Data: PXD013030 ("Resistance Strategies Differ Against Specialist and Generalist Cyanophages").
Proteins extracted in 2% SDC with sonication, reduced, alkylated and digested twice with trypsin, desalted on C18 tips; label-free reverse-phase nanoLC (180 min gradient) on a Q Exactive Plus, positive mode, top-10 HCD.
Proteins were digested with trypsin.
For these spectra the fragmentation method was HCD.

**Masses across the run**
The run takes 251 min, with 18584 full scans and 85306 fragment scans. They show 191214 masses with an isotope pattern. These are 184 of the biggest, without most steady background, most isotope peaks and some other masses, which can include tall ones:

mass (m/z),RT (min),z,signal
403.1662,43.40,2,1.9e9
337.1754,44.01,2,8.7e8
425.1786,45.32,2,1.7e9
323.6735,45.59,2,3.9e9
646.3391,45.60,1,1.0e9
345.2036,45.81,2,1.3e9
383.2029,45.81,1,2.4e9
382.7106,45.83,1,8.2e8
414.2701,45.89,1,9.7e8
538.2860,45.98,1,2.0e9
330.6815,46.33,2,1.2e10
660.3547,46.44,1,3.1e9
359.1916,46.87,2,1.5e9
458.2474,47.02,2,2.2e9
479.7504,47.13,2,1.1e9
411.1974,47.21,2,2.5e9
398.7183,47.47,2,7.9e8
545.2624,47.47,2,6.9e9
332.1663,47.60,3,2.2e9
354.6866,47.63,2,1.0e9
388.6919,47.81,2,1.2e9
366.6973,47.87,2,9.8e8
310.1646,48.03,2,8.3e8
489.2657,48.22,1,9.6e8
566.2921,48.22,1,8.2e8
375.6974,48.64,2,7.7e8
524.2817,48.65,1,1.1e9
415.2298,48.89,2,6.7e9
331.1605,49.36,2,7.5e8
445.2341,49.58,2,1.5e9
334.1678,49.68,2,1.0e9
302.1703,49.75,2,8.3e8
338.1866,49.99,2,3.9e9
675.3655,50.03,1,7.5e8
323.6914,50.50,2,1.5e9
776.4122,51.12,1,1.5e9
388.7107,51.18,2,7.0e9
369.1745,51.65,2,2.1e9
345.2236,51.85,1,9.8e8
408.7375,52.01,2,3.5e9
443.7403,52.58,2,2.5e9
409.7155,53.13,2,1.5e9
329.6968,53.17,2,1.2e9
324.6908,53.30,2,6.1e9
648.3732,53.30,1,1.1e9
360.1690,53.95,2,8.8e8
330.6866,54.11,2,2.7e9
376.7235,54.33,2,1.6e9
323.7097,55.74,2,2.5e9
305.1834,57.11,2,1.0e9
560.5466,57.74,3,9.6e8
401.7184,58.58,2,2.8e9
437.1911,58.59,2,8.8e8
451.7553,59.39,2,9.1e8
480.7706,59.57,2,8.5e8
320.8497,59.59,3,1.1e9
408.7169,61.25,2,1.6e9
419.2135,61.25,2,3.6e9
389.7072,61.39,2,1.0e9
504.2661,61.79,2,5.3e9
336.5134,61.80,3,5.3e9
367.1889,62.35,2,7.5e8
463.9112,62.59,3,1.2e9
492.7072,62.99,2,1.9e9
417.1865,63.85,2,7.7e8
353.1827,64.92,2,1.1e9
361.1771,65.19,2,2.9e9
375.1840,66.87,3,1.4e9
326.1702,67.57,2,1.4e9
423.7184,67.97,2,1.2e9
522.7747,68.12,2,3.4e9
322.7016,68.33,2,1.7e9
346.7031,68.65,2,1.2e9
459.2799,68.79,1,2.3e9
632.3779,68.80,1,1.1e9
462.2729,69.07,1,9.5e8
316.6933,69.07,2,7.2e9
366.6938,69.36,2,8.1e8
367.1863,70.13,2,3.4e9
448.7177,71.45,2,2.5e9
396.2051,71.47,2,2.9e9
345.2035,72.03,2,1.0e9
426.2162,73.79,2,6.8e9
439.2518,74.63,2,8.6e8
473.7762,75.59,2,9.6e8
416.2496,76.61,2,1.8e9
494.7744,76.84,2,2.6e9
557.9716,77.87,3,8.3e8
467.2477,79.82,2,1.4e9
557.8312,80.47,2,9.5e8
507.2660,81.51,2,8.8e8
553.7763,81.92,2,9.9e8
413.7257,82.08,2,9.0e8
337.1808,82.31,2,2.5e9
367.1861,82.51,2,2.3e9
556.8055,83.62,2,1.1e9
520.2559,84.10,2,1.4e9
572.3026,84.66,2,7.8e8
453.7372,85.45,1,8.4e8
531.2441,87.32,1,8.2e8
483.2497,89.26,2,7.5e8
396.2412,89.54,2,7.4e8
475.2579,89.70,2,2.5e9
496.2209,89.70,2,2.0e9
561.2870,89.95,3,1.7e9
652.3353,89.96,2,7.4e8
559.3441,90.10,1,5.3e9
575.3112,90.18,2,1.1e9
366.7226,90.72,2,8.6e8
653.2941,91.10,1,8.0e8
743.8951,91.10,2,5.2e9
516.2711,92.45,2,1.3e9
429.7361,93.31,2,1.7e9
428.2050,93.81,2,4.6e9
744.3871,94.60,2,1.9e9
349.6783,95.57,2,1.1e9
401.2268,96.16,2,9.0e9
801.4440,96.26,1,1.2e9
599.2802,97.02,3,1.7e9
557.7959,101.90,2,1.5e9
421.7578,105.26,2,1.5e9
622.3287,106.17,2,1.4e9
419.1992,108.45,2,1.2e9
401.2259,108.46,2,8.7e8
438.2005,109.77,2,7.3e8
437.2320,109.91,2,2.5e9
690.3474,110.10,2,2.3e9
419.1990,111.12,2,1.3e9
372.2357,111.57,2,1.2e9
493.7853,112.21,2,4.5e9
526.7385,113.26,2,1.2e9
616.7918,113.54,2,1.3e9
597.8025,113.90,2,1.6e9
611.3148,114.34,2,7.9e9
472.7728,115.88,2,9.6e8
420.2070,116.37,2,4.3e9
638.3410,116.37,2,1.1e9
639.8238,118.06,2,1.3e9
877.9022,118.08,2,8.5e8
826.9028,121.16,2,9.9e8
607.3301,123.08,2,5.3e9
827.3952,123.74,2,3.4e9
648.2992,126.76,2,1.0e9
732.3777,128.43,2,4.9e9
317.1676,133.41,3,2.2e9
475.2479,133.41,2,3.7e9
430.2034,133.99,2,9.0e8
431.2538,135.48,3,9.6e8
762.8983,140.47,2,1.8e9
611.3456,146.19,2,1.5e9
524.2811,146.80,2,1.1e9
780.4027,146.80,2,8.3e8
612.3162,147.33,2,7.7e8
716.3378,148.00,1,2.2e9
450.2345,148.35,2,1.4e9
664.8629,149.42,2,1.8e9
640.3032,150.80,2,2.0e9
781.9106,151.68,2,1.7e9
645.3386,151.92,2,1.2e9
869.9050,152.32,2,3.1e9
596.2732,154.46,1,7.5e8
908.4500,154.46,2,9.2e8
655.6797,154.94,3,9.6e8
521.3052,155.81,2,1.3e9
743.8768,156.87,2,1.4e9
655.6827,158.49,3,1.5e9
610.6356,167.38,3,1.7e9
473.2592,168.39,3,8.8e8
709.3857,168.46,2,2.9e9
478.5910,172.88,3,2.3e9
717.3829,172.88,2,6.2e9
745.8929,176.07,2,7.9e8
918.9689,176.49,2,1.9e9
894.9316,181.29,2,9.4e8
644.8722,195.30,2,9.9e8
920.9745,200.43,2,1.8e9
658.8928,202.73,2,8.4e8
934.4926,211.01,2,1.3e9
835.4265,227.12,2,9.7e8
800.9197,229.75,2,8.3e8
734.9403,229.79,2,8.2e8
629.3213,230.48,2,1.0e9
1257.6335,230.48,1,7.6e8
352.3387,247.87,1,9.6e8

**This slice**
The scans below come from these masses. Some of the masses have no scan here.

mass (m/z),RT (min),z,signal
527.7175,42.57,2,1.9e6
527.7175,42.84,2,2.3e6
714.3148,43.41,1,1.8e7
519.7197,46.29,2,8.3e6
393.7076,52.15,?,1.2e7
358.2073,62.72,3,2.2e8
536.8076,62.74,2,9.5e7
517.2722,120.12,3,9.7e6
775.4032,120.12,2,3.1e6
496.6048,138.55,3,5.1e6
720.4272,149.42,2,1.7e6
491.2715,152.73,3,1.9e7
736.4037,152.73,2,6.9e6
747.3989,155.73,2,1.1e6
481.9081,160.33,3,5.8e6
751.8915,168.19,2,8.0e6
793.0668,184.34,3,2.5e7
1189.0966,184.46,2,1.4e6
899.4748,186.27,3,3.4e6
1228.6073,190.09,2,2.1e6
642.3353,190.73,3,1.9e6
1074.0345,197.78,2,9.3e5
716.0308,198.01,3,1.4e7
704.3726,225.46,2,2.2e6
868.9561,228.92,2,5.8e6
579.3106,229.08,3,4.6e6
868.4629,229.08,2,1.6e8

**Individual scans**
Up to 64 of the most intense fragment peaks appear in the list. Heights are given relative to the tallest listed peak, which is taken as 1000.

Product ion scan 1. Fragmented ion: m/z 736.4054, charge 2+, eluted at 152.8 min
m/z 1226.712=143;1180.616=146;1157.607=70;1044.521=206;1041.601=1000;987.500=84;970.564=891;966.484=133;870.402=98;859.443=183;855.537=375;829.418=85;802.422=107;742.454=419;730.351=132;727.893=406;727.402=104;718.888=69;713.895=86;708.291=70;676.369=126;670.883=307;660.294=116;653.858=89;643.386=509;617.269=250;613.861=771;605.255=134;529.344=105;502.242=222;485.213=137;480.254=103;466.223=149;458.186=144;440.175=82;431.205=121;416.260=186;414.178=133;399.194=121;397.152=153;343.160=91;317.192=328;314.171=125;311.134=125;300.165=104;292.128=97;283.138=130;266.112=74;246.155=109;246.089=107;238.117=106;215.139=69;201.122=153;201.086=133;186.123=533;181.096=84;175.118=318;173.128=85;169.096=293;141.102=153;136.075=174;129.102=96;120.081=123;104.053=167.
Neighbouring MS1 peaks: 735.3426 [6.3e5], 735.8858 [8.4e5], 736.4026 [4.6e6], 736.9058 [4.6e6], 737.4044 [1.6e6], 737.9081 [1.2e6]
Explained peaks:
* 175.118 = y1 +R
* 246.155 = y2 +A
* 317.192 = y3 +A
* 416.260 = y4 +V
* 529.344 = y5 +L
* 643.386 = y6 +N
* 742.454 = y7 +V
* 855.537 = y8 +L
* 970.564 = y9 +D
* 1041.601 = y10 +A
* 1226.712 = y11 +K(+57.02)
* 613.861 = y11^2
* 670.883 = y12^2 +N
* 246.089 = b2 +MN
* 431.205 = b3 +K(+57.02)
* 502.242 = b4 +A
* 617.269 = b5 +D
* 730.351 = b6 +L
* 829.418 = b7 +V
* 300.165 = y3-NH3
* 414.178 = b3-NH3
* 485.213 = b4-NH3
* 727.402 = parent-H2O^2
* 727.893 = parent-NH3^2
* 104.053 = Imm-M
Putative peptide: MNK(+57.02)ADLVNLVAAR [good]

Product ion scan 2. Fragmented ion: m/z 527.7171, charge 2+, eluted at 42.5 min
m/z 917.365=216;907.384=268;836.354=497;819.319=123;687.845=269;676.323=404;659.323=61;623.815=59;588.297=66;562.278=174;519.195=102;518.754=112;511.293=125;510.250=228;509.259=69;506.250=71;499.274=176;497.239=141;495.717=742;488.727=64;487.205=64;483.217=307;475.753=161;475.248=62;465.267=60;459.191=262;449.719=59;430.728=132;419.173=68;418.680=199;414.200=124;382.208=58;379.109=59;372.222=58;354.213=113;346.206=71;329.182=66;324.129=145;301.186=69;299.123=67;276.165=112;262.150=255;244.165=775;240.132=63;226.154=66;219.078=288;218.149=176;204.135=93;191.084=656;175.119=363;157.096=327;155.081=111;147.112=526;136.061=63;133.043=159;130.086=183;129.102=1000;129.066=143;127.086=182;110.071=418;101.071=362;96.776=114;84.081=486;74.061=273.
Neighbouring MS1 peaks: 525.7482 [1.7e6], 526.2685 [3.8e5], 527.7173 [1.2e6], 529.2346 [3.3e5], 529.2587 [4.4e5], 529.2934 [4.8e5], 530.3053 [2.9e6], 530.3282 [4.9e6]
Explained peaks:
* 147.112 = y1 +K
* 218.149 = y2 +A
* 346.206 = y3 +Q
* 475.248 = y4 +E
* 562.278 = y5 +S
* 676.323 = y6 +N
* 836.354 = y7 +C(+57.02)
* 418.680 = y7^2
* 907.384 = y8 +A
* 219.078 = b2 +M(+15.99)A
* 379.109 = b3 +C(+57.02)
* 129.102 = y1-H2O
* 130.086 = y1-NH3
* 329.182 = y3-NH3
* 819.319 = y7-NH3
* 155.081 = b2-CH4SO
* 191.084 = a2
* 495.717 = parent-CH4SO^2
* 84.081 = Imm-K-NH3
* 101.071 = Imm-Q
* 133.043 = Imm-C(cam)
Putative peptide: M(+15.99)AC(+57.02)NSEQAK [firm]

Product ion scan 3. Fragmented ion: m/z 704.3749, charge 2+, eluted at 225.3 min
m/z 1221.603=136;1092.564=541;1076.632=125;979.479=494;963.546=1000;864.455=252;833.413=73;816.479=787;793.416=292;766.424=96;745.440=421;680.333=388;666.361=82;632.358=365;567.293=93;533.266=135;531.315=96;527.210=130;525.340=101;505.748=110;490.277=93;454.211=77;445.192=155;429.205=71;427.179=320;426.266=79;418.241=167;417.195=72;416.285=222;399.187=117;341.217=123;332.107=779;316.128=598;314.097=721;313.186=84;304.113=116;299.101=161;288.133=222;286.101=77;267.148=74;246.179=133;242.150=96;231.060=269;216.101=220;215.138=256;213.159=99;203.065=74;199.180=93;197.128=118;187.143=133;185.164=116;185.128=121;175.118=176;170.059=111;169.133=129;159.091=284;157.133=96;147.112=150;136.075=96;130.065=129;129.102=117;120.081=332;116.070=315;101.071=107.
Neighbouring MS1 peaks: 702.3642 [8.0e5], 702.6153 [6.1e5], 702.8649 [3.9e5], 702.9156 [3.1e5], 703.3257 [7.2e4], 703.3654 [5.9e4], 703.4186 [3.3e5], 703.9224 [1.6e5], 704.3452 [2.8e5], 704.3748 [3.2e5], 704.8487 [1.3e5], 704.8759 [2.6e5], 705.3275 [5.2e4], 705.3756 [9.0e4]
Explained peaks:
* 147.112 = y1 +K
* 246.179 = y2 +V
* 416.285 = y4 +GI
* 531.315 = y5 +D
* 632.358 = y6 +T
* 745.440 = y7 +L
* 816.479 = y8 +A
* 963.546 = y9 +F
* 1076.632 = y10 +L
* 231.060 = b2 +DD
* 332.107 = b3 +T
* 445.192 = b4 +L
* 129.102 = y1-H2O
* 314.097 = b3-H2O
* 427.179 = b4-H2O
* 203.065 = a2
* 304.113 = a3
* 417.195 = a4
* 157.133 = AL-CO internal
* 185.128 = AL internal
* 185.164 = IV-CO internal
* 187.143 = TL-CO internal
* 197.128 = TL-H2O internal
* 213.159 = IV internal
* 215.138 = TL internal
* 120.081 = Imm-F
Putative peptide: DDTLFALTDGIVK [good]

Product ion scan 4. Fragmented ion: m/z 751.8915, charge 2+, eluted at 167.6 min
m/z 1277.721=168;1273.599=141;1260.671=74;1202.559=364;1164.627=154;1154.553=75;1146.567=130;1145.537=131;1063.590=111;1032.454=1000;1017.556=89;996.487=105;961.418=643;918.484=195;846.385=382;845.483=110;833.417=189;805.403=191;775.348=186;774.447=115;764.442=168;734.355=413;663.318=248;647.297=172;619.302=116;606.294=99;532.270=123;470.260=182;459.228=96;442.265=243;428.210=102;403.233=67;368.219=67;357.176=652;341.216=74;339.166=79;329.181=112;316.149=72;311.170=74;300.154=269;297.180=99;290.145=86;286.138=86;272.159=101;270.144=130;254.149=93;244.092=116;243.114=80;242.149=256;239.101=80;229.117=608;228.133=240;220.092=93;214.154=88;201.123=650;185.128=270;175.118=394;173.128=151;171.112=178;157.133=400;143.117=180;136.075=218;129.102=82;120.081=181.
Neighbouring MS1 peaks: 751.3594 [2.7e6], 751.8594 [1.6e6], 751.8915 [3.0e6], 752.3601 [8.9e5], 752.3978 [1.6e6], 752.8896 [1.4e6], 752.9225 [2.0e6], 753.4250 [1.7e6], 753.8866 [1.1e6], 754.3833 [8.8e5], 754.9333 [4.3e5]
Explained peaks:
* 619.302 = y6
* 805.403 = y8 +SV
* 918.484 = y9 +L
* 1017.556 = y10 +V
* 244.092 = b3 +ADG
* 357.176 = b4 +L
* 129.102 = y1-H2O
* 201.123 = y2-NH3
* 339.166 = b4-H2O
* 329.181 = a4
Putative peptide: ADGLEVLSVAD(+57.02)ASAK [speculative]

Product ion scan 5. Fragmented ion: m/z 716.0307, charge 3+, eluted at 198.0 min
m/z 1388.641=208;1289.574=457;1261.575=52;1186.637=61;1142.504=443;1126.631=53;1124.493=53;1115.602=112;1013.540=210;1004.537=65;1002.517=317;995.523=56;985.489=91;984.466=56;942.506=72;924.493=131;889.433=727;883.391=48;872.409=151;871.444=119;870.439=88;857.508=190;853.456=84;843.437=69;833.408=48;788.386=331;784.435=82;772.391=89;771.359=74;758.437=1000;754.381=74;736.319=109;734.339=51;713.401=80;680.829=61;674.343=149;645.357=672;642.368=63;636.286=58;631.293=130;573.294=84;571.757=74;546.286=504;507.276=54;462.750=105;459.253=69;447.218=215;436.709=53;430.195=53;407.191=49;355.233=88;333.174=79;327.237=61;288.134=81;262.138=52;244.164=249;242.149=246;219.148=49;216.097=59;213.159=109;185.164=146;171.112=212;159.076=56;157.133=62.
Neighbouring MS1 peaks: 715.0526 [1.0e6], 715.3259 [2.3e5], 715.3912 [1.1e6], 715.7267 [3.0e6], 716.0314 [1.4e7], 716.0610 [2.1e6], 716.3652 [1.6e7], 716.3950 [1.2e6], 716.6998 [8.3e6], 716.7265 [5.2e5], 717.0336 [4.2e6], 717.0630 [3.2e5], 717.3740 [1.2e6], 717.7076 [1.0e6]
Explained peaks:
* 262.138 = y2 +DK
* 333.174 = y3 +A
* 447.218 = y4 +N
* 546.286 = y5 +V
* 645.357 = y6 +V
* 758.437 = y7 +I
* 857.508 = y8 +V
* 159.076 = b2 +AS
* 407.191 = b4 +FT
* 754.381 = b7 +PHL
* 1142.504 = b11
* 571.757 = b11^2
* 1289.574 = b12 +F
* 1388.641 = b13 +V
* 430.195 = y4-NH3
* 288.134 = b3-H2O
* 1124.493 = b11-H2O
* 636.286 = b12-H2O^2
* 1261.575 = a12
* 185.164 = VI-CO internal
* 213.159 = VI internal
Putative peptide: ASFTPHLDTGDFVIVVNADK [firm]

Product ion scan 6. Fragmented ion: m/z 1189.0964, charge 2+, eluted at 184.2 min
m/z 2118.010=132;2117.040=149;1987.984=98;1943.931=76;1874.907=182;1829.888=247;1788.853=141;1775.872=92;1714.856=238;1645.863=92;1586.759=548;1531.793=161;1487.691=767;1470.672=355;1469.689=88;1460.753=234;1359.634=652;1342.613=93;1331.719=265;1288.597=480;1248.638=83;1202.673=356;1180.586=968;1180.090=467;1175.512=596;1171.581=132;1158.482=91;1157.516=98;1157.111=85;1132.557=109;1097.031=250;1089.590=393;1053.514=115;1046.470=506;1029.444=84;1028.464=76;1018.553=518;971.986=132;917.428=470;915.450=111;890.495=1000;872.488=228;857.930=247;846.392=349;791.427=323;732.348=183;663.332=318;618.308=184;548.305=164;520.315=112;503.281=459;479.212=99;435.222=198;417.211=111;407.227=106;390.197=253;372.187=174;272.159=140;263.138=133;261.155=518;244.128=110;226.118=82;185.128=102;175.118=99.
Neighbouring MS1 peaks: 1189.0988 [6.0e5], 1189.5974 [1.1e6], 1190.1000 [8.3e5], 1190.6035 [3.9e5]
Explained peaks:
* 261.155 = y2 +NK
* 390.197 = y3 +E
* 503.281 = y4 +L
* 618.308 = y5 +D
* 732.348 = y6 +N
* 846.392 = y7 +N
* 917.428 = y8 +A
* 1046.470 = y9 +E
* 1175.512 = y10 +E
* 1288.597 = y11 +L
* 1359.634 = y12 +A
* 1487.691 = y13 +Q
* 1586.759 = y14 +V
* 1714.856 = y15 +K
* 857.930 = y15^2
* 1829.888 = y16 +D
* 915.450 = y16^2
* 971.986 = y17^2 +L
* 1053.514 = y18^2 +Y
* 1097.031 = y19^2 +S
* 1132.557 = y20^2 +A
* 185.128 = b2 +LA
* 272.159 = b3 +S
* 435.222 = b4 +Y
* 548.305 = b5 +L
* 663.332 = b6 +D
* 791.427 = b7 +K
* 890.495 = b8 +V
* 1018.553 = b9 +Q
* 1089.590 = b10 +A
* 1202.673 = b11 +L
* 1331.719 = b12 +E
* 1460.753 = b13 +E
* 1531.793 = b14 +A
* 1874.907 = b17 +NND
* 1987.984 = b18 +L
* 2117.040 = b19 +E
* 244.128 = y2-NH3
* 372.187 = y3-H2O
* 1028.464 = y9-H2O
* 1029.444 = y9-NH3
* 1158.482 = y10-NH3
* 1342.613 = y12-NH3
* 1469.689 = y13-H2O
* 1470.672 = y13-NH3
* 417.211 = b4-H2O
* 872.488 = b8-H2O
* 407.227 = a4
* 520.315 = a5
* 1180.090 = parent-H2O^2
* 1180.586 = parent-NH3^2
* 479.212 = SYLD internal
Putative peptide: LASYLDKVQALEEANNDLENK [firm]

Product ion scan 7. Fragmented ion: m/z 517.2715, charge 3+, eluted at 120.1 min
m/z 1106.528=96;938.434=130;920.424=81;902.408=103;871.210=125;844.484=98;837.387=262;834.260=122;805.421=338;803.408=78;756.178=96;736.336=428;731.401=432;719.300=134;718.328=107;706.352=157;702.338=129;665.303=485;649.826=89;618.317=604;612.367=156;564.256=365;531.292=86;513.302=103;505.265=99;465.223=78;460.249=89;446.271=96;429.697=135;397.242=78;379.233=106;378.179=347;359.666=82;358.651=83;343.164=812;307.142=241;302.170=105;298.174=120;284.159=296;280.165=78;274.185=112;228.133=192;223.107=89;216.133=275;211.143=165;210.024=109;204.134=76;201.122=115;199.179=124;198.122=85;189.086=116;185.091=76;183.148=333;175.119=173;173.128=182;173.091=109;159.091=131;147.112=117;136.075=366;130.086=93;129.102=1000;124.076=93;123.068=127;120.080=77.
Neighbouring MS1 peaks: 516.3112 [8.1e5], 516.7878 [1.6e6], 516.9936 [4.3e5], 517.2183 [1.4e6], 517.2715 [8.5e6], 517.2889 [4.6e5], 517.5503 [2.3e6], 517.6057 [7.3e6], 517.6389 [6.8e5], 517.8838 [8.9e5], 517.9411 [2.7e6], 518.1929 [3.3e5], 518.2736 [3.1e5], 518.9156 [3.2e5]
Explained peaks:
* 147.112 = y1 +K
* 307.142 = y2 +C(+57.02)
* 378.179 = y3 +A
* 564.256 = y4 +W
* 665.303 = y5 +T
* 736.336 = y6 +A
* 837.387 = y7 +T
* 938.434 = y8 +T
* 216.133 = b2 +SK
* 513.302 = b5 +PIS
* 612.367 = b6 +V
* 129.102 = y1-H2O
* 130.086 = y1-NH3
* 718.328 = y6-H2O
* 359.666 = y6-H2O^2
* 920.424 = y8-H2O
* 1106.528 = y10-H2O
* 198.122 = b2-H2O
* 298.174 = b6-NH3^2
* 284.159 = VTT-H2O internal
* 302.170 = VTT internal
* 397.242 = PISV internal
* 159.091 = Imm-W
Putative peptide: SKPISVTTATWAC(+57.02)K [tentative]; or SKSIPVTTATWAC(+57.02)K [tentative]
The evidence is split between these peptides.

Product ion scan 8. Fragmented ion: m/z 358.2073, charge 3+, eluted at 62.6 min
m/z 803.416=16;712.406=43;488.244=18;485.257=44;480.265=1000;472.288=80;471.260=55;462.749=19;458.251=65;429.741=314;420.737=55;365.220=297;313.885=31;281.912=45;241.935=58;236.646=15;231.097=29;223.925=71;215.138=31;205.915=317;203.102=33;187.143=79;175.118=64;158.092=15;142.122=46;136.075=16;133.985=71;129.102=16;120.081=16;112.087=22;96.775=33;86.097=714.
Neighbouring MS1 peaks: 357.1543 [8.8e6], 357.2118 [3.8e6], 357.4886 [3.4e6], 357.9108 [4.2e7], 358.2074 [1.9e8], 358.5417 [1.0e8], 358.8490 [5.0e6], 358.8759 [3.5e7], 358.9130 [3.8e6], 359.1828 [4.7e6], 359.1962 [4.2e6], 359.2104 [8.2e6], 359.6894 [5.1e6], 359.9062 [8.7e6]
Explained peaks:
* 175.118 = y1 +R
* 472.288 = y4 +PLS
* 236.646 = y4^2
* 365.220 = y6^2 +TR
* 429.741 = y7^2 +E
* 480.265 = y8^2 +T
* 215.138 = b2 +IT
* 158.092 = y1-NH3
* 712.406 = y6-NH3
* 420.737 = y7-H2O^2
* 471.260 = y8-H2O^2
* 187.143 = a2
* 203.102 = TE-CO internal
* 231.097 = TE internal
* 488.244 = TETR internal
* 86.097 = Imm-L/I
* 112.087 = Imm-R-NH3
Putative peptide: ITETRPLSR [good]

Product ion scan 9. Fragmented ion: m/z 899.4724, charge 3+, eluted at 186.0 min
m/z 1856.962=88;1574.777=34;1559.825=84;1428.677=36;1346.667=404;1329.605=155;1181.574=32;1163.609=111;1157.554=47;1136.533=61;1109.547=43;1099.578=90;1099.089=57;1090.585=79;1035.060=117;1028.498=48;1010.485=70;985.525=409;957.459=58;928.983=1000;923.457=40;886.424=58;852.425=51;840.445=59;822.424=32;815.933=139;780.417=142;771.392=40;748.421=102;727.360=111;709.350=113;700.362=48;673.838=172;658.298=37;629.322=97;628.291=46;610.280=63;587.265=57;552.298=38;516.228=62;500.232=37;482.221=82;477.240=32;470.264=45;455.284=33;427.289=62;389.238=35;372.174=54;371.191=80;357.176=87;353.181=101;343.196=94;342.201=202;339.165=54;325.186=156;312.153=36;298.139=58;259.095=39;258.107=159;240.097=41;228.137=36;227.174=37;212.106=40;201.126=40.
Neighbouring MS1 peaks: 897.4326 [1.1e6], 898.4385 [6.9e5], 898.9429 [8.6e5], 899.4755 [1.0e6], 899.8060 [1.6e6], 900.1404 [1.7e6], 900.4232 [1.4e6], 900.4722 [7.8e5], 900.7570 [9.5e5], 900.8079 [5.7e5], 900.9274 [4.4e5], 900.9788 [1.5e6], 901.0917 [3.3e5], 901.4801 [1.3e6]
Explained peaks:
* 389.238 = y3 +LEK
* 552.298 = y4 +Y
* 748.421 = y6 +PV
* 1559.825 = y13
* 780.417 = y13^2
* 815.933 = y14^2 +A
* 1856.962 = y16 +PE
* 928.983 = y16^2
* 985.525 = y17^2 +I
* 1035.060 = y18^2 +V
* 1099.089 = y19^2 +Q
* 1163.609 = y20^2 +E
* 258.107 = b3 +EAG
* 371.191 = b4 +I
* 500.232 = b5 +E
* 628.291 = b6 +Q
* 727.360 = b7 +V
* 840.445 = b8 +I
* 240.097 = b3-H2O
* 353.181 = b4-H2O
* 482.221 = b5-H2O
* 610.280 = b6-H2O
* 709.350 = b7-H2O
* 343.196 = a4
* 298.139 = PEA internal
* 339.165 = EQV-H2O internal
* 357.176 = EQV internal
Putative peptide: EAGIEQVIPEAPEQDKTLPVYLEK [good]

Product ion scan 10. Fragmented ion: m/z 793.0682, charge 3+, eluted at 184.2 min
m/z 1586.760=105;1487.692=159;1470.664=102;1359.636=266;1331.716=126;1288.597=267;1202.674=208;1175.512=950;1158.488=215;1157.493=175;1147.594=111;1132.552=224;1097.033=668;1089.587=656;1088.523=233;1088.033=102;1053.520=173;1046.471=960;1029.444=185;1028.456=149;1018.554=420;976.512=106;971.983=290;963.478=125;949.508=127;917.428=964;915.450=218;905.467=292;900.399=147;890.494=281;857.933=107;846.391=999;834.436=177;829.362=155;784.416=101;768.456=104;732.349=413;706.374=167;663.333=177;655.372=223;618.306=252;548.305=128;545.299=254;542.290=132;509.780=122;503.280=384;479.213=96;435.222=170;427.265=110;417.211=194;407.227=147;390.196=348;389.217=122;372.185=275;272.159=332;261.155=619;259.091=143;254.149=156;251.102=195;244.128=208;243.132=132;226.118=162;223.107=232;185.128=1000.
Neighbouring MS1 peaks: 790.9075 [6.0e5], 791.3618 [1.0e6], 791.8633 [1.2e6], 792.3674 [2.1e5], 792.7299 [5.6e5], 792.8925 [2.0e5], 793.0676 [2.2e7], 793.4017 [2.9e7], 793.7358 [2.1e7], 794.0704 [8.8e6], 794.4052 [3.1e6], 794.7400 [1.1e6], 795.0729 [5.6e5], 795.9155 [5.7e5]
Same neutral mass as scan 6, in a different charge state and at about the same time. The peaks in common include scan 6's y13, y14, y15^2, y16^2, y17^2, y18^2, y19^2 and y20^2.
Explained peaks:
* 261.155 = y2 +NK
* 390.196 = y3 +E
* 503.280 = y4 +L
* 618.306 = y5 +D
* 732.349 = y6 +N
* 846.391 = y7 +N
* 917.428 = y8 +A
* 1046.471 = y9 +E
* 1175.512 = y10 +E
* 1288.597 = y11 +L
* 1359.636 = y12 +A
* 1487.692 = y13 +Q
* 1586.760 = y14 +V
* 857.933 = y15^2 +K
* 915.450 = y16^2 +D
* 971.983 = y17^2 +L
* 1053.520 = y18^2 +Y
* 1097.033 = y19^2 +S
* 1132.552 = y20^2 +A
* 185.128 = b2 +LA
* 272.159 = b3 +S
* 435.222 = b4 +Y
* 548.305 = b5 +L
* 663.333 = b6 +D
* 890.494 = b8 +KV
* 1018.554 = b9 +Q
* 509.780 = b9^2
* 1089.587 = b10 +A
* 545.299 = b10^2
* 1202.674 = b11 +L
* 1331.716 = b12 +E
* 244.128 = y2-NH3
* 372.185 = y3-H2O
* 829.362 = y7-NH3
* 900.399 = y8-NH3
* 1028.456 = y9-H2O
* 1029.444 = y9-NH3
* 1157.493 = y10-H2O
* 1158.488 = y10-NH3
* 1470.664 = y13-NH3
* 963.478 = y17-NH3^2
* 1088.033 = y19-H2O^2
* 1088.523 = y19-NH3^2
* 254.149 = b3-H2O
* 417.211 = b4-H2O
* 407.227 = a4
* 223.107 = SY-CO internal
* 243.132 = LE internal
* 251.102 = SY internal
* 259.091 = EE internal
* 427.265 = KVQA internal
* 479.213 = SYLD internal
Putative peptide: LASYLDKVQALEEANNDLENK [firm]

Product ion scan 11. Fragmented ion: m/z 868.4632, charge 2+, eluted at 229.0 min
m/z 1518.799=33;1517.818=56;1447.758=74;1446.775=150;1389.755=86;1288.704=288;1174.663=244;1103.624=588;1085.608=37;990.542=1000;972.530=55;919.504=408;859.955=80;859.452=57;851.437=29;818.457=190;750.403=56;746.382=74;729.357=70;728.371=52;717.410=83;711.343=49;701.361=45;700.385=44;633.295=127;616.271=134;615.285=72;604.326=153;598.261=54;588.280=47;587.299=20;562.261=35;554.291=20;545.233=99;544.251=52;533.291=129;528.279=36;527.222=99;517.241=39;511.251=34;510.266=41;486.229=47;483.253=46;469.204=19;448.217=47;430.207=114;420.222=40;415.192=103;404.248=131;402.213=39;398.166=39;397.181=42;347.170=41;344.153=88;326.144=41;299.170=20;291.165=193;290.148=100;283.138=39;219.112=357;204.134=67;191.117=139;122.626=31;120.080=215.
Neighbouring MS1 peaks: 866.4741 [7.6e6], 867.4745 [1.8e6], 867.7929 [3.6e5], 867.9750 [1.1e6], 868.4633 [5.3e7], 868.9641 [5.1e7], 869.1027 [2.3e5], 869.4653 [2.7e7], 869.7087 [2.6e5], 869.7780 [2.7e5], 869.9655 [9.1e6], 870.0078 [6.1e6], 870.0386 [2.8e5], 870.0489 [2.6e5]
Explained peaks:
* 204.134 = y2 +GK
* 291.165 = y3 +S
* 404.248 = y4 +L
* 533.291 = y5 +E
* 604.326 = y6 +A
* 717.410 = y7 +L
* 818.457 = y8 +T
* 919.504 = y9 +T
* 990.542 = y10 +A
* 1103.624 = y11 +I
* 1174.663 = y12 +A
* 1288.704 = y13 +N
* 1389.755 = y14 +T
* 1446.775 = y15 +G
* 1517.818 = y16 +A
* 219.112 = b2 +FA
* 290.148 = b3 +A
* 347.170 = b4 +G
* 448.217 = b5 +T
* 562.261 = b6 +N
* 633.295 = b7 +A
* 746.382 = b8 +I
* 587.299 = y6-NH3
* 700.385 = y7-NH3
* 972.530 = y10-H2O
* 1085.608 = y11-H2O
* 750.403 = y16-H2O^2
* 430.207 = b5-H2O
* 544.251 = b6-H2O
* 545.233 = b6-NH3
* 615.285 = b7-H2O
* 616.271 = b7-NH3
* 728.371 = b8-H2O
* 729.357 = b8-NH3
* 191.117 = a2
* 420.222 = a5
* 859.452 = parent-H2O^2
* 859.955 = parent-NH3^2
* 299.170 = NAI internal
* 344.153 = AGTN internal
* 120.080 = Imm-F
Putative peptide: FAAGTNAIATTLAELSGK [firm]

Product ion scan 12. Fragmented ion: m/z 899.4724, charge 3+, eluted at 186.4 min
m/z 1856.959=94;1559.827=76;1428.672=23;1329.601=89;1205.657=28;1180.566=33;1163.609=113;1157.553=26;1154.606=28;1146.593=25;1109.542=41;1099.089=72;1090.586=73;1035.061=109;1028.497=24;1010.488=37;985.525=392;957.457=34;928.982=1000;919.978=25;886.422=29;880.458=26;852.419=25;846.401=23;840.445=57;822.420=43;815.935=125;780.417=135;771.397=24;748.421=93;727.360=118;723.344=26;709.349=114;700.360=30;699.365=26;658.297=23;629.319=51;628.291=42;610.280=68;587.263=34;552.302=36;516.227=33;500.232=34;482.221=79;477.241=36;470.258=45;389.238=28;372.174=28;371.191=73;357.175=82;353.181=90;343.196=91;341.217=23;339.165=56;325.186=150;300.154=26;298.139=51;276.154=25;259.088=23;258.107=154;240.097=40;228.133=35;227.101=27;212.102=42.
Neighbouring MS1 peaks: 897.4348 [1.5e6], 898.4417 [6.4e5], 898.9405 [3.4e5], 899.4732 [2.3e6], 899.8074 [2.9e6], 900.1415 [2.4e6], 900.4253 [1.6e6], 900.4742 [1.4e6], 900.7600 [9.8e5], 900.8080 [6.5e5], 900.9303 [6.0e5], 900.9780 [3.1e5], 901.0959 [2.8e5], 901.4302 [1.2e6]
The same precursor as scan 9 and at about the same time. The peaks in common include that scan's y13^2, y14^2, y16, y16^2, y17^2, y18^2, y19^2 and y20^2.
Explained peaks:
* 276.154 = y2 +EK
* 389.238 = y3 +L
* 552.302 = y4 +Y
* 748.421 = y6 +PV
* 1559.827 = y13
* 780.417 = y13^2
* 815.935 = y14^2 +A
* 880.458 = y15^2 +E
* 1856.959 = y16 +P
* 928.982 = y16^2
* 985.525 = y17^2 +I
* 1035.061 = y18^2 +V
* 1099.089 = y19^2 +Q
* 1163.609 = y20^2 +E
* 258.107 = b3 +EAG
* 371.191 = b4 +I
* 500.232 = b5 +E
* 628.291 = b6 +Q
* 727.360 = b7 +V
* 840.445 = b8 +I
* 919.978 = y16-H2O^2
* 240.097 = b3-H2O
* 353.181 = b4-H2O
* 482.221 = b5-H2O
* 610.280 = b6-H2O
* 709.349 = b7-H2O
* 343.196 = a4
* 699.365 = a7
* 227.101 = PE internal
* 228.133 = QV internal
* 298.139 = PEA internal
* 300.154 = GIE internal
* 339.165 = EQV-H2O internal
* 341.217 = QVI internal
* 357.175 = EQV internal
* 470.258 = IEQV internal
Putative peptide: EAGIEQVIPEAPEQDKTLPVYLEK [firm]

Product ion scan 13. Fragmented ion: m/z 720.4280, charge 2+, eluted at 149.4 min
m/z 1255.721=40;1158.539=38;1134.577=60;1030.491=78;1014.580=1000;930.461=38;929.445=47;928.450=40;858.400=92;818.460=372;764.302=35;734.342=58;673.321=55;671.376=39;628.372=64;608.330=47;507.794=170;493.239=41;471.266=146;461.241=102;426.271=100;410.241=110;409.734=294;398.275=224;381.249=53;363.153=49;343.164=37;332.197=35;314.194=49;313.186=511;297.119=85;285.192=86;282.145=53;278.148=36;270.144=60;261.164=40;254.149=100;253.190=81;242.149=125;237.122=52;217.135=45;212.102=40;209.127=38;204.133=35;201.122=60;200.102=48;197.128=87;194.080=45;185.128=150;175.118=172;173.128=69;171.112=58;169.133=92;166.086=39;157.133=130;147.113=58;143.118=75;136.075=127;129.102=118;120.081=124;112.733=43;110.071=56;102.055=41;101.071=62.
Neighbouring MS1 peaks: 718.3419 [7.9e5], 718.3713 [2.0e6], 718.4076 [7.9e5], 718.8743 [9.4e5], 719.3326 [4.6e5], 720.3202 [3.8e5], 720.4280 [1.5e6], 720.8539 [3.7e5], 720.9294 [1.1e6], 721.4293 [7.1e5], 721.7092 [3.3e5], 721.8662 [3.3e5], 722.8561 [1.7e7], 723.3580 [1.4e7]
Explained peaks: none
Putative peptide: none found

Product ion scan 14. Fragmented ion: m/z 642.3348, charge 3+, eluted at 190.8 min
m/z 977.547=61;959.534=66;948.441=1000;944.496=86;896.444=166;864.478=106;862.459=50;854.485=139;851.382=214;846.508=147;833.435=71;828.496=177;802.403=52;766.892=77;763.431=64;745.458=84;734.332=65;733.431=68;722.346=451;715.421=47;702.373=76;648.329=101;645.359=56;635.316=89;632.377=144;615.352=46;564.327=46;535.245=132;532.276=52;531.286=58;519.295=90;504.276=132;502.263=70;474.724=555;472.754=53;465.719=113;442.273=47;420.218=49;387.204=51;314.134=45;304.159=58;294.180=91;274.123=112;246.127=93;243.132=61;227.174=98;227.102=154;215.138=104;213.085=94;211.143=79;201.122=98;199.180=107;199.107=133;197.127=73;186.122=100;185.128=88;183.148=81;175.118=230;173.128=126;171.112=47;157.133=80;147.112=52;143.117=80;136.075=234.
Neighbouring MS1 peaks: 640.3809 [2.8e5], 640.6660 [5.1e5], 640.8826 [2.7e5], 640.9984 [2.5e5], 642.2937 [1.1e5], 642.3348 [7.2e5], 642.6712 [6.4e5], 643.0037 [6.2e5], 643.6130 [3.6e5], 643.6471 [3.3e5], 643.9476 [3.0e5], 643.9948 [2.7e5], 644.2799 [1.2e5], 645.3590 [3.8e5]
Explained peaks:
* 175.118 = y1 +R
* 304.159 = y2 +E
* 504.276 = y4 +SI
* 635.316 = y5 +M
* 722.346 = y6 +S
* 851.382 = y7 +E
* 948.441 = y8 +P
* 474.724 = y8^2
* 519.295 = b4
* 632.377 = b5 +I
* 745.458 = b6 +L
* 846.508 = b7 +T
* 977.547 = b8 +M
* 465.719 = y8-H2O^2
* 502.263 = b4-NH3
* 615.352 = b5-NH3
* 828.496 = b7-H2O
* 959.534 = b8-H2O
* 173.128 = SI-CO internal
* 197.127 = LT-H2O internal
* 199.107 = PE-CO internal
* 199.180 = LI-CO internal
* 201.122 = SI internal
* 215.138 = LT internal
* 227.102 = PE internal
* 227.174 = LI internal
* 243.132 = IE internal
* 314.134 = PES internal
* 136.075 = Imm-Y
Putative peptide: (+57.02)-GYKLILTMPESMSIER [speculative]; or GYK(+57.02)LILTMPESMSIER [speculative]
Positional isomers that this scan does not fully resolve.

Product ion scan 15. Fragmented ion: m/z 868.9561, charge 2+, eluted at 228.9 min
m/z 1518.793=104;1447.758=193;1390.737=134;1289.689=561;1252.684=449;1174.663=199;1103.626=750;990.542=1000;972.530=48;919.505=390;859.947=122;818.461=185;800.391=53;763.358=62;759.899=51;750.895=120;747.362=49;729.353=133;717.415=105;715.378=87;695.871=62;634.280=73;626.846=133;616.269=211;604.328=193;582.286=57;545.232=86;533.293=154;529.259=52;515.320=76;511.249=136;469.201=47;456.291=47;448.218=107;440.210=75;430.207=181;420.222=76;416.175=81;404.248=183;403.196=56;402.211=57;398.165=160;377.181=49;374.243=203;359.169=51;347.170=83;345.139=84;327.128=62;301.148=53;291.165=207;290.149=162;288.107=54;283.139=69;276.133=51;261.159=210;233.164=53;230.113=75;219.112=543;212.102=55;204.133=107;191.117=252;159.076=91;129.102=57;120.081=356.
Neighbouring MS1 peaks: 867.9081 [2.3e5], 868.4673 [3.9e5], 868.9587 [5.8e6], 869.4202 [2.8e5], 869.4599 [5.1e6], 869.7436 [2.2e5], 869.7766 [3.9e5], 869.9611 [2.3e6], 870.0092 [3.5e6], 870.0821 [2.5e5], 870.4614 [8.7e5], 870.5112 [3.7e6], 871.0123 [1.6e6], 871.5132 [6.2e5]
Against scan 11, the neutral mass is about 0.99 Da heavier. Recurring here: that scan's y5, y6, y7, y8, y9, y10, y11 and y12. Moved by the same mass: scan 11's b7 to 634.280, b8 to 747.362, y13 to 1289.689, y14 to 1390.737, y15 to 1447.758.
Explained peaks:
* 204.133 = y2 +GK
* 291.165 = y3 +S
* 404.248 = y4 +L
* 533.293 = y5 +E
* 604.328 = y6 +A
* 717.415 = y7 +L
* 818.461 = y8 +T
* 919.505 = y9 +T
* 990.542 = y10 +A
* 1103.626 = y11 +I
* 1174.663 = y12 +A
* 1289.689 = y13 +N(+0.98)
* 1390.737 = y14 +T
* 695.871 = y14^2
* 1447.758 = y15 +G
* 1518.793 = y16 +A
* 759.899 = y16^2
* 219.112 = b2 +FA
* 290.149 = b3 +A
* 347.170 = b4 +G
* 448.218 = b5 +T
* 634.280 = b7 +N(+0.98)A
* 747.362 = b8 +I
* 129.102 = y1-H2O
* 972.530 = y10-H2O
* 715.378 = y15-H2O^2
* 750.895 = y16-H2O^2
* 430.207 = b5-H2O
* 545.232 = b6-H2O
* 616.269 = b7-H2O
* 729.353 = b8-H2O
* 800.391 = b9-H2O
* 191.117 = a2
* 420.222 = a5
* 859.947 = parent-H2O^2
* 159.076 = GT internal
* 212.102 = AGT-H2O internal
* 230.113 = AGT internal
* 301.148 = AAGT internal
* 345.139 = AGTN(+0.98) internal
* 120.081 = Imm-F
Putative peptide: FAAGTN(+0.98)AIATTLAELSGK [firm]

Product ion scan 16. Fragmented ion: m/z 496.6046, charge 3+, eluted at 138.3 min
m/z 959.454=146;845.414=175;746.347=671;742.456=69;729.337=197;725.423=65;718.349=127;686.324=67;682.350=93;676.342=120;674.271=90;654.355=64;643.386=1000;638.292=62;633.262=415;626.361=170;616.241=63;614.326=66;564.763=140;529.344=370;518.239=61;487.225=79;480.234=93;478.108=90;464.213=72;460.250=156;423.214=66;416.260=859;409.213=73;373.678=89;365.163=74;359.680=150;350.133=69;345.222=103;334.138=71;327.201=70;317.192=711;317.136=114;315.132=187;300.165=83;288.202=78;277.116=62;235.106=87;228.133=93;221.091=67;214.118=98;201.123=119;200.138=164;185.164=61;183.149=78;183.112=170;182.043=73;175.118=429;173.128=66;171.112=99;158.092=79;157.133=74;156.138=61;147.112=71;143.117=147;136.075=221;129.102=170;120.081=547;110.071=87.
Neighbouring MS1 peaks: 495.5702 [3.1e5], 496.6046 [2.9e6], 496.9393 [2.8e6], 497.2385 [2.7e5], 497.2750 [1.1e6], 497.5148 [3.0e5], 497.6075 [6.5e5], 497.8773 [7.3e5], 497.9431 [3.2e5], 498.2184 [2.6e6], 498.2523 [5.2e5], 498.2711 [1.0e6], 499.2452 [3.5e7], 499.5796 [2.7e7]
Explained peaks:
* 175.118 = y1 +R
* 317.192 = y3 +AA
* 416.260 = y4 +V
* 529.344 = y5 +L
* 643.386 = y6 +N
* 742.456 = y7 +V
* 518.239 = b4
* 633.262 = b5 +D
* 317.136 = b5^2
* 746.347 = b6 +L
* 373.678 = b6^2
* 845.414 = b7 +V
* 423.214 = b7^2
* 959.454 = b8 +N
* 480.234 = b8^2
* 158.092 = y1-NH3
* 300.165 = y3-NH3
* 626.361 = y6-NH3
* 725.423 = y7-NH3
* 616.241 = b5-NH3
* 682.350 = b6-CH4SO
* 365.163 = b6-NH3^2
* 718.349 = a6
* 143.117 = VA-CO internal
* 171.112 = VA internal
* 200.138 = KA internal
* 214.118 = VN internal
* 228.133 = NL internal
* 327.201 = LVN internal
Putative peptide: (+57.02)-M(+15.99)NKADLVNLVAAR [speculative]; or M(+15.99)NK(+57.02)ADLVNLVAAR [speculative]
Positional isomers that this scan does not fully resolve.

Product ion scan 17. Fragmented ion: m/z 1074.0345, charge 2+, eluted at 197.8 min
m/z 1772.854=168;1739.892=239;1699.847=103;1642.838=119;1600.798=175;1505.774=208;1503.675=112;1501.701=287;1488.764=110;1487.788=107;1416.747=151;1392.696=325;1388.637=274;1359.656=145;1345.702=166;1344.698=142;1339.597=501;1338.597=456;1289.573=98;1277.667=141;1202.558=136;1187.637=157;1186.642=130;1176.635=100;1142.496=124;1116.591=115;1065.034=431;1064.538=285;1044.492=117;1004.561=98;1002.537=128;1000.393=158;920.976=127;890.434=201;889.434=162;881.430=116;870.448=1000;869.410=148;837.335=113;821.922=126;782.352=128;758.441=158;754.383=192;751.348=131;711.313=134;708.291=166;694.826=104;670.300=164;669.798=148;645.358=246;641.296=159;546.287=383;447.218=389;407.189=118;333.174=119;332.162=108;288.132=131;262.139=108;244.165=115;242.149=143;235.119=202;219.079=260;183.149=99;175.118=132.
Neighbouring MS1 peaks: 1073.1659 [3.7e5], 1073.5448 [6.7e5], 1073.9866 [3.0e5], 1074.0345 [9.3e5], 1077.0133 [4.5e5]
Explained peaks:
* 262.139 = y2 +DK
* 333.174 = y3 +A
* 447.218 = y4 +N
* 546.287 = y5 +V
* 645.358 = y6 +V
* 758.441 = y7 +I
* 1004.561 = y9 +FV
* 1176.635 = y11 +GD
* 1277.667 = y12 +T
* 1392.696 = y13 +D
* 1505.774 = y14 +L
* 1642.838 = y15 +H
* 821.922 = y15^2
* 1739.892 = y16 +P
* 870.448 = y16^2
* 920.976 = y17^2 +T
* 407.189 = b4
* 641.296 = b6 +PH
* 754.383 = b7 +L
* 869.410 = b8 +D
* 1142.496 = b11 +TGD
* 1289.573 = b12 +F
* 1388.637 = b13 +V
* 694.826 = b13^2
* 1600.798 = b15 +IV
* 1699.847 = b16 +V
* 1487.788 = y14-H2O
* 1488.764 = y14-NH3
* 288.132 = b3-H2O
* 1064.538 = parent-H2O^2
* 1065.034 = parent-NH3^2
* 235.119 = PH internal
Putative peptide: ASFTPHLDTGDFVIVVNADK picked at isotope +1 [good]

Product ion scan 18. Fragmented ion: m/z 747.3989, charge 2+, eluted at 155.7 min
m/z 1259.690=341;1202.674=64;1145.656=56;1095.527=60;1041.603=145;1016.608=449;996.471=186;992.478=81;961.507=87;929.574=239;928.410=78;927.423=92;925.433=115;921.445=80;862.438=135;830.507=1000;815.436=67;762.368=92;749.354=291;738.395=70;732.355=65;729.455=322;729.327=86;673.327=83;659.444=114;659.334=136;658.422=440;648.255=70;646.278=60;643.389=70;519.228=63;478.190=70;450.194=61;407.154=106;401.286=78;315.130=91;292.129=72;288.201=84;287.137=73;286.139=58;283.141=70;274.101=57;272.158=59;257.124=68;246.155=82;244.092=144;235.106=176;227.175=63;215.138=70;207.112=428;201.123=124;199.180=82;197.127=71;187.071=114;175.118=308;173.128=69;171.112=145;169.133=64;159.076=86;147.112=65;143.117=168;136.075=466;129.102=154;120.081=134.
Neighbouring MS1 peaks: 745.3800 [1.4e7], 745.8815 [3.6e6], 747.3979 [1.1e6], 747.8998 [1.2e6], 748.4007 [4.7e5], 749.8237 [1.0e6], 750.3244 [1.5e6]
Explained peaks:
* 175.118 = y1 +R
* 288.201 = y2 +I
* 401.286 = y3 +L
* 658.422 = y6 +GSI
* 729.455 = y7 +A
* 830.507 = y8 +T
* 929.574 = y9 +V
* 1016.608 = y10 +S
* 1145.656 = y11 +E
* 1202.674 = y12 +G
* 1259.690 = y13 +G
* 235.106 = b2 +AY
* 292.129 = b3 +G
* 478.190 = b5 +GE
* 646.278 = b7-H2O
* 207.112 = a2
* 450.194 = a5
* 738.395 = parent-H2O^2
* 159.076 = GE-CO internal
* 173.128 = VT-CO internal
* 187.071 = GE internal
* 199.180 = IL-CO internal
* 201.123 = VT internal
* 227.175 = IL internal
* 244.092 = GGE internal
* 272.158 = VTA internal
* 274.101 = GES internal
* 407.154 = YGGE internal
* 136.075 = Imm-Y
Putative peptide: AYGGESVTAGSILIR [firm]

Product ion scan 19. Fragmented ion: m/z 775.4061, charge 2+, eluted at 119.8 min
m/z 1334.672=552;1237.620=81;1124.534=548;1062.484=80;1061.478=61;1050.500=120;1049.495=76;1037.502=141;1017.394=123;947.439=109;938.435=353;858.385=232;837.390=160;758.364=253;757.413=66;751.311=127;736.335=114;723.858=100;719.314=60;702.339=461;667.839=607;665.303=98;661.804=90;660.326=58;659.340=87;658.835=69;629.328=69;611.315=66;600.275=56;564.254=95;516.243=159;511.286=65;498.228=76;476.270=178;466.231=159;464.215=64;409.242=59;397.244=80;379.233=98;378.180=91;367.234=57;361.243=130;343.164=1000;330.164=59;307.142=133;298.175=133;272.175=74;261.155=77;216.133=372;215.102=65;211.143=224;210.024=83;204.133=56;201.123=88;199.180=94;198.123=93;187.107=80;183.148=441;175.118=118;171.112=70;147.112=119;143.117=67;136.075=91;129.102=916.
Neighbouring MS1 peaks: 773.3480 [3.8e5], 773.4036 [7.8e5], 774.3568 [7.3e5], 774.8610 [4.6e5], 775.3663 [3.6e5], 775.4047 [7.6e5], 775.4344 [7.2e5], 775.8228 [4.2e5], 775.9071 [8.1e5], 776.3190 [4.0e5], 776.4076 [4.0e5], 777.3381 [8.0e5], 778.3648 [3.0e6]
Explained peaks:
* 147.112 = y1 +K
* 307.142 = y2 +C(+57.02)
* 378.180 = y3 +A
* 564.254 = y4 +W
* 665.303 = y5 +T
* 736.335 = y6 +A
* 837.390 = y7 +T
* 938.435 = y8 +T
* 1037.502 = y9 +V
* 1124.534 = y10 +S
* 1237.620 = y11 +I
* 1334.672 = y12 +P
* 667.839 = y12^2
* 216.133 = b2 +SK
* 129.102 = y1-H2O
* 719.314 = y6-NH3
* 658.835 = y12-H2O^2
* 198.123 = b2-H2O
* 409.242 = b4-NH3
* 298.175 = PIS internal
* 397.244 = PISV internal
* 659.340 = y12-H2O^2+i
Putative peptide: SKPISVTTATWAC(+57.02)K [firm]

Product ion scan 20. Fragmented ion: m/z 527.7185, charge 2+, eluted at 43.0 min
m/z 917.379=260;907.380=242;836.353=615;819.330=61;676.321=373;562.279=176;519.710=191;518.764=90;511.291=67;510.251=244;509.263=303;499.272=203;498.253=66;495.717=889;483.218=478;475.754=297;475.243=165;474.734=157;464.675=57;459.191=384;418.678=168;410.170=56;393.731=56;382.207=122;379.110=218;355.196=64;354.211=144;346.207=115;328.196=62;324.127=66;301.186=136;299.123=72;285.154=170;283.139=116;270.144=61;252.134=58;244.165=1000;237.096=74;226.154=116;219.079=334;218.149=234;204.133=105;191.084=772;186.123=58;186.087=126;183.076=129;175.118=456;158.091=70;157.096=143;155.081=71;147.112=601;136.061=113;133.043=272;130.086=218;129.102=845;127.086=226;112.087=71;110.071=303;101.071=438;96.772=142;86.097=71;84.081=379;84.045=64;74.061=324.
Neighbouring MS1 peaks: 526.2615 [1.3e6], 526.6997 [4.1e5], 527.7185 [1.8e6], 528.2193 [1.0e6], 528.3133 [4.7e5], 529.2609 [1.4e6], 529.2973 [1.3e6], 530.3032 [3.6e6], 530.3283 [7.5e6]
Same precursor as scan 2 and at about the same time. Recurring here: scan 2's y2, y3, y4, y5, y6, y7, y7^2 and y8.
Explained peaks:
* 147.112 = y1 +K
* 218.149 = y2 +A
* 346.207 = y3 +Q
* 475.243 = y4 +E
* 562.279 = y5 +S
* 676.321 = y6 +N
* 836.353 = y7 +C(+57.02)
* 418.678 = y7^2
* 907.380 = y8 +A
* 219.079 = b2 +M(+15.99)A
* 379.110 = b3 +C(+57.02)
* 129.102 = y1-H2O
* 130.086 = y1-NH3
* 328.196 = y3-H2O
* 819.330 = y7-NH3
* 410.170 = y7-NH3^2
* 155.081 = b2-CH4SO
* 191.084 = a2
* 495.717 = parent-CH4SO^2
* 84.045 = Imm-E-H2O
* 84.081 = Imm-K-NH3
* 101.071 = Imm-Q
* 133.043 = Imm-C(cam)
Putative peptide: M(+15.99)AC(+57.02)NSEQAK [firm]

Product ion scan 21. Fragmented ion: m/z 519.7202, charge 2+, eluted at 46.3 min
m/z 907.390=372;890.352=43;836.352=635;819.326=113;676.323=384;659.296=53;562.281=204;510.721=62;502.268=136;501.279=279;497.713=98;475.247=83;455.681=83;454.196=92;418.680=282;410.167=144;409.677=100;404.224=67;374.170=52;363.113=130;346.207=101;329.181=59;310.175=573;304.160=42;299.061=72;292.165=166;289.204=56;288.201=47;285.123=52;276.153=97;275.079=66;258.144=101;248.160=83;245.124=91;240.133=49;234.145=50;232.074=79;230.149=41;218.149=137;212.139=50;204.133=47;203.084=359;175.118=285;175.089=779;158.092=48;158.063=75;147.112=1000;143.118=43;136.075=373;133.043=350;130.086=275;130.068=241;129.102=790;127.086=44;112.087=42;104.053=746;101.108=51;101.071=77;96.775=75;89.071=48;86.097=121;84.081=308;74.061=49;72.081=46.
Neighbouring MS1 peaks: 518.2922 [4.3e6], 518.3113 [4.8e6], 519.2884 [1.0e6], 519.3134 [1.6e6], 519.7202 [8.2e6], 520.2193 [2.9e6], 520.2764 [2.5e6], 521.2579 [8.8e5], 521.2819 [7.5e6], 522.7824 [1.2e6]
Relative to scan 2, the neutral mass is about 15.99 Da lighter. Shared peaks include scan 2's y2, y3, y4, y5, y6, y7, y7^2 and y8. Moved by the same mass: that scan's b2 to 203.084, b3 to 363.113.
Explained peaks:
* 147.112 = y1 +K
* 218.149 = y2 +A
* 346.207 = y3 +Q
* 475.247 = y4 +E
* 562.281 = y5 +S
* 676.323 = y6 +N
* 836.352 = y7 +C(+57.02)
* 418.680 = y7^2
* 907.390 = y8 +A
* 454.196 = y8^2
* 203.084 = b2 +MA
* 363.113 = b3 +C(+57.02)
* 129.102 = y1-H2O
* 130.086 = y1-NH3
* 329.181 = y3-NH3
* 659.296 = y6-NH3
* 819.326 = y7-NH3
* 409.677 = y7-H2O^2
* 410.167 = y7-NH3^2
* 175.089 = a2
* 232.074 = AC(+57.02) internal
* 275.079 = C(+57.02)N internal
* 84.081 = Imm-K-NH3
* 101.071 = Imm-Q
* 101.108 = Imm-K
* 104.053 = Imm-M
* 133.043 = Imm-C(cam)
Putative peptide: MAC(+57.02)NSEQAK [firm]

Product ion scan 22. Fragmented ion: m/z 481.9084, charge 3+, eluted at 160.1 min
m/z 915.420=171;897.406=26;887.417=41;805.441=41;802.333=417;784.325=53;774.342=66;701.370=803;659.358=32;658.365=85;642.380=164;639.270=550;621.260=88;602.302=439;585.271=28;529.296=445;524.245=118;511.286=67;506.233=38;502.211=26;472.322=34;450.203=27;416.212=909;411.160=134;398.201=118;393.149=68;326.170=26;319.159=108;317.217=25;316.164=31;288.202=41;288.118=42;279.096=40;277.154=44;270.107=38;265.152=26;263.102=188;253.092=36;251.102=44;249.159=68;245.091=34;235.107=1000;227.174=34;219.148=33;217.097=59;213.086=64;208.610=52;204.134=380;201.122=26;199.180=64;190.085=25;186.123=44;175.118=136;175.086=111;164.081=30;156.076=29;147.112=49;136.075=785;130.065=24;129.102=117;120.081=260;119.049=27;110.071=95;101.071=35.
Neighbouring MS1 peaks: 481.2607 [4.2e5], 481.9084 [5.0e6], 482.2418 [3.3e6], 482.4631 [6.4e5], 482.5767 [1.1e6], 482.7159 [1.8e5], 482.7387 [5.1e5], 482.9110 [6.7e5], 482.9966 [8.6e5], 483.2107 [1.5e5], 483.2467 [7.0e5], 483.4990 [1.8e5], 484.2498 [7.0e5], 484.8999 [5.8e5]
Explained peaks: none
Putative peptide: unknown

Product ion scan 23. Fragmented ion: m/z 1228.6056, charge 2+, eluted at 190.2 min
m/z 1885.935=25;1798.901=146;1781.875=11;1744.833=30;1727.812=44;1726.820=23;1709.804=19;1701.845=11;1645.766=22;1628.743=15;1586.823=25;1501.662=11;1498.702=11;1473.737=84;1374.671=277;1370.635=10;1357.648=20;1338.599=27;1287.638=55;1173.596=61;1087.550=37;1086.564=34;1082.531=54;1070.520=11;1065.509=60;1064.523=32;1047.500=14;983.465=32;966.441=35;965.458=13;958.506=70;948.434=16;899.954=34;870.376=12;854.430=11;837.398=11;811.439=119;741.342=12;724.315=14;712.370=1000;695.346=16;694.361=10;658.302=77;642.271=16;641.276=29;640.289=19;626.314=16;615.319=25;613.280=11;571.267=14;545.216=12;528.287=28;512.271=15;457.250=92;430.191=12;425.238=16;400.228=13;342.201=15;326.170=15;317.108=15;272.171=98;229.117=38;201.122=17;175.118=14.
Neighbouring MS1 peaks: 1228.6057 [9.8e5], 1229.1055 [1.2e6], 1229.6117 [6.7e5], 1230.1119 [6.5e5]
Explained peaks: none
Putative peptide: no reliable match

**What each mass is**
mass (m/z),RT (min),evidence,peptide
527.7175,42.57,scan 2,M(+15.99)AC(+57.02)NSEQAK
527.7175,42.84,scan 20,M(+15.99)AC(+57.02)NSEQAK
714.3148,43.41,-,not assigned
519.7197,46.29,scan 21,MAC(+57.02)NSEQAK
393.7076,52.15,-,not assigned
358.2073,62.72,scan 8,ITETRPLSR
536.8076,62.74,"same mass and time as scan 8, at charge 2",ITETRPLSR
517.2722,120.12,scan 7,SKPISVTTATWAC(+57.02)K (uncertain)
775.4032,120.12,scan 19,SKPISVTTATWAC(+57.02)K
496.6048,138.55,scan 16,(+57.02)-M(+15.99)NKADLVNLVAAR (only a guess)
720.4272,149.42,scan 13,not assigned
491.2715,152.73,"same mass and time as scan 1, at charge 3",MNK(+57.02)ADLVNLVAAR
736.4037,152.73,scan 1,MNK(+57.02)ADLVNLVAAR
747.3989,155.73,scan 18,AYGGESVTAGSILIR
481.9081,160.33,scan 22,not assigned
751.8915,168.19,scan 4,ADGLEVLSVAD(+57.02)ASAK (only a guess)
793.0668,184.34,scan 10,LASYLDKVQALEEANNDLENK
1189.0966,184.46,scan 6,LASYLDKVQALEEANNDLENK
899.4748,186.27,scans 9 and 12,EAGIEQVIPEAPEQDKTLPVYLEK
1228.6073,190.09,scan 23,not assigned
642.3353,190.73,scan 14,(+57.02)-GYKLILTMPESMSIER (only a guess)
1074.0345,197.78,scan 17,ASFTPHLDTGDFVIVVNADK picked at isotope +1
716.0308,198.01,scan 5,ASFTPHLDTGDFVIVVNADK
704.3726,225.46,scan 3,DDTLFALTDGIVK
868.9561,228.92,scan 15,FAAGTN(+0.98)AIATTLAELSGK
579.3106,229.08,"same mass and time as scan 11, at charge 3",FAAGTNAIATTLAELSGK
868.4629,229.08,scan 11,FAAGTNAIATTLAELSGK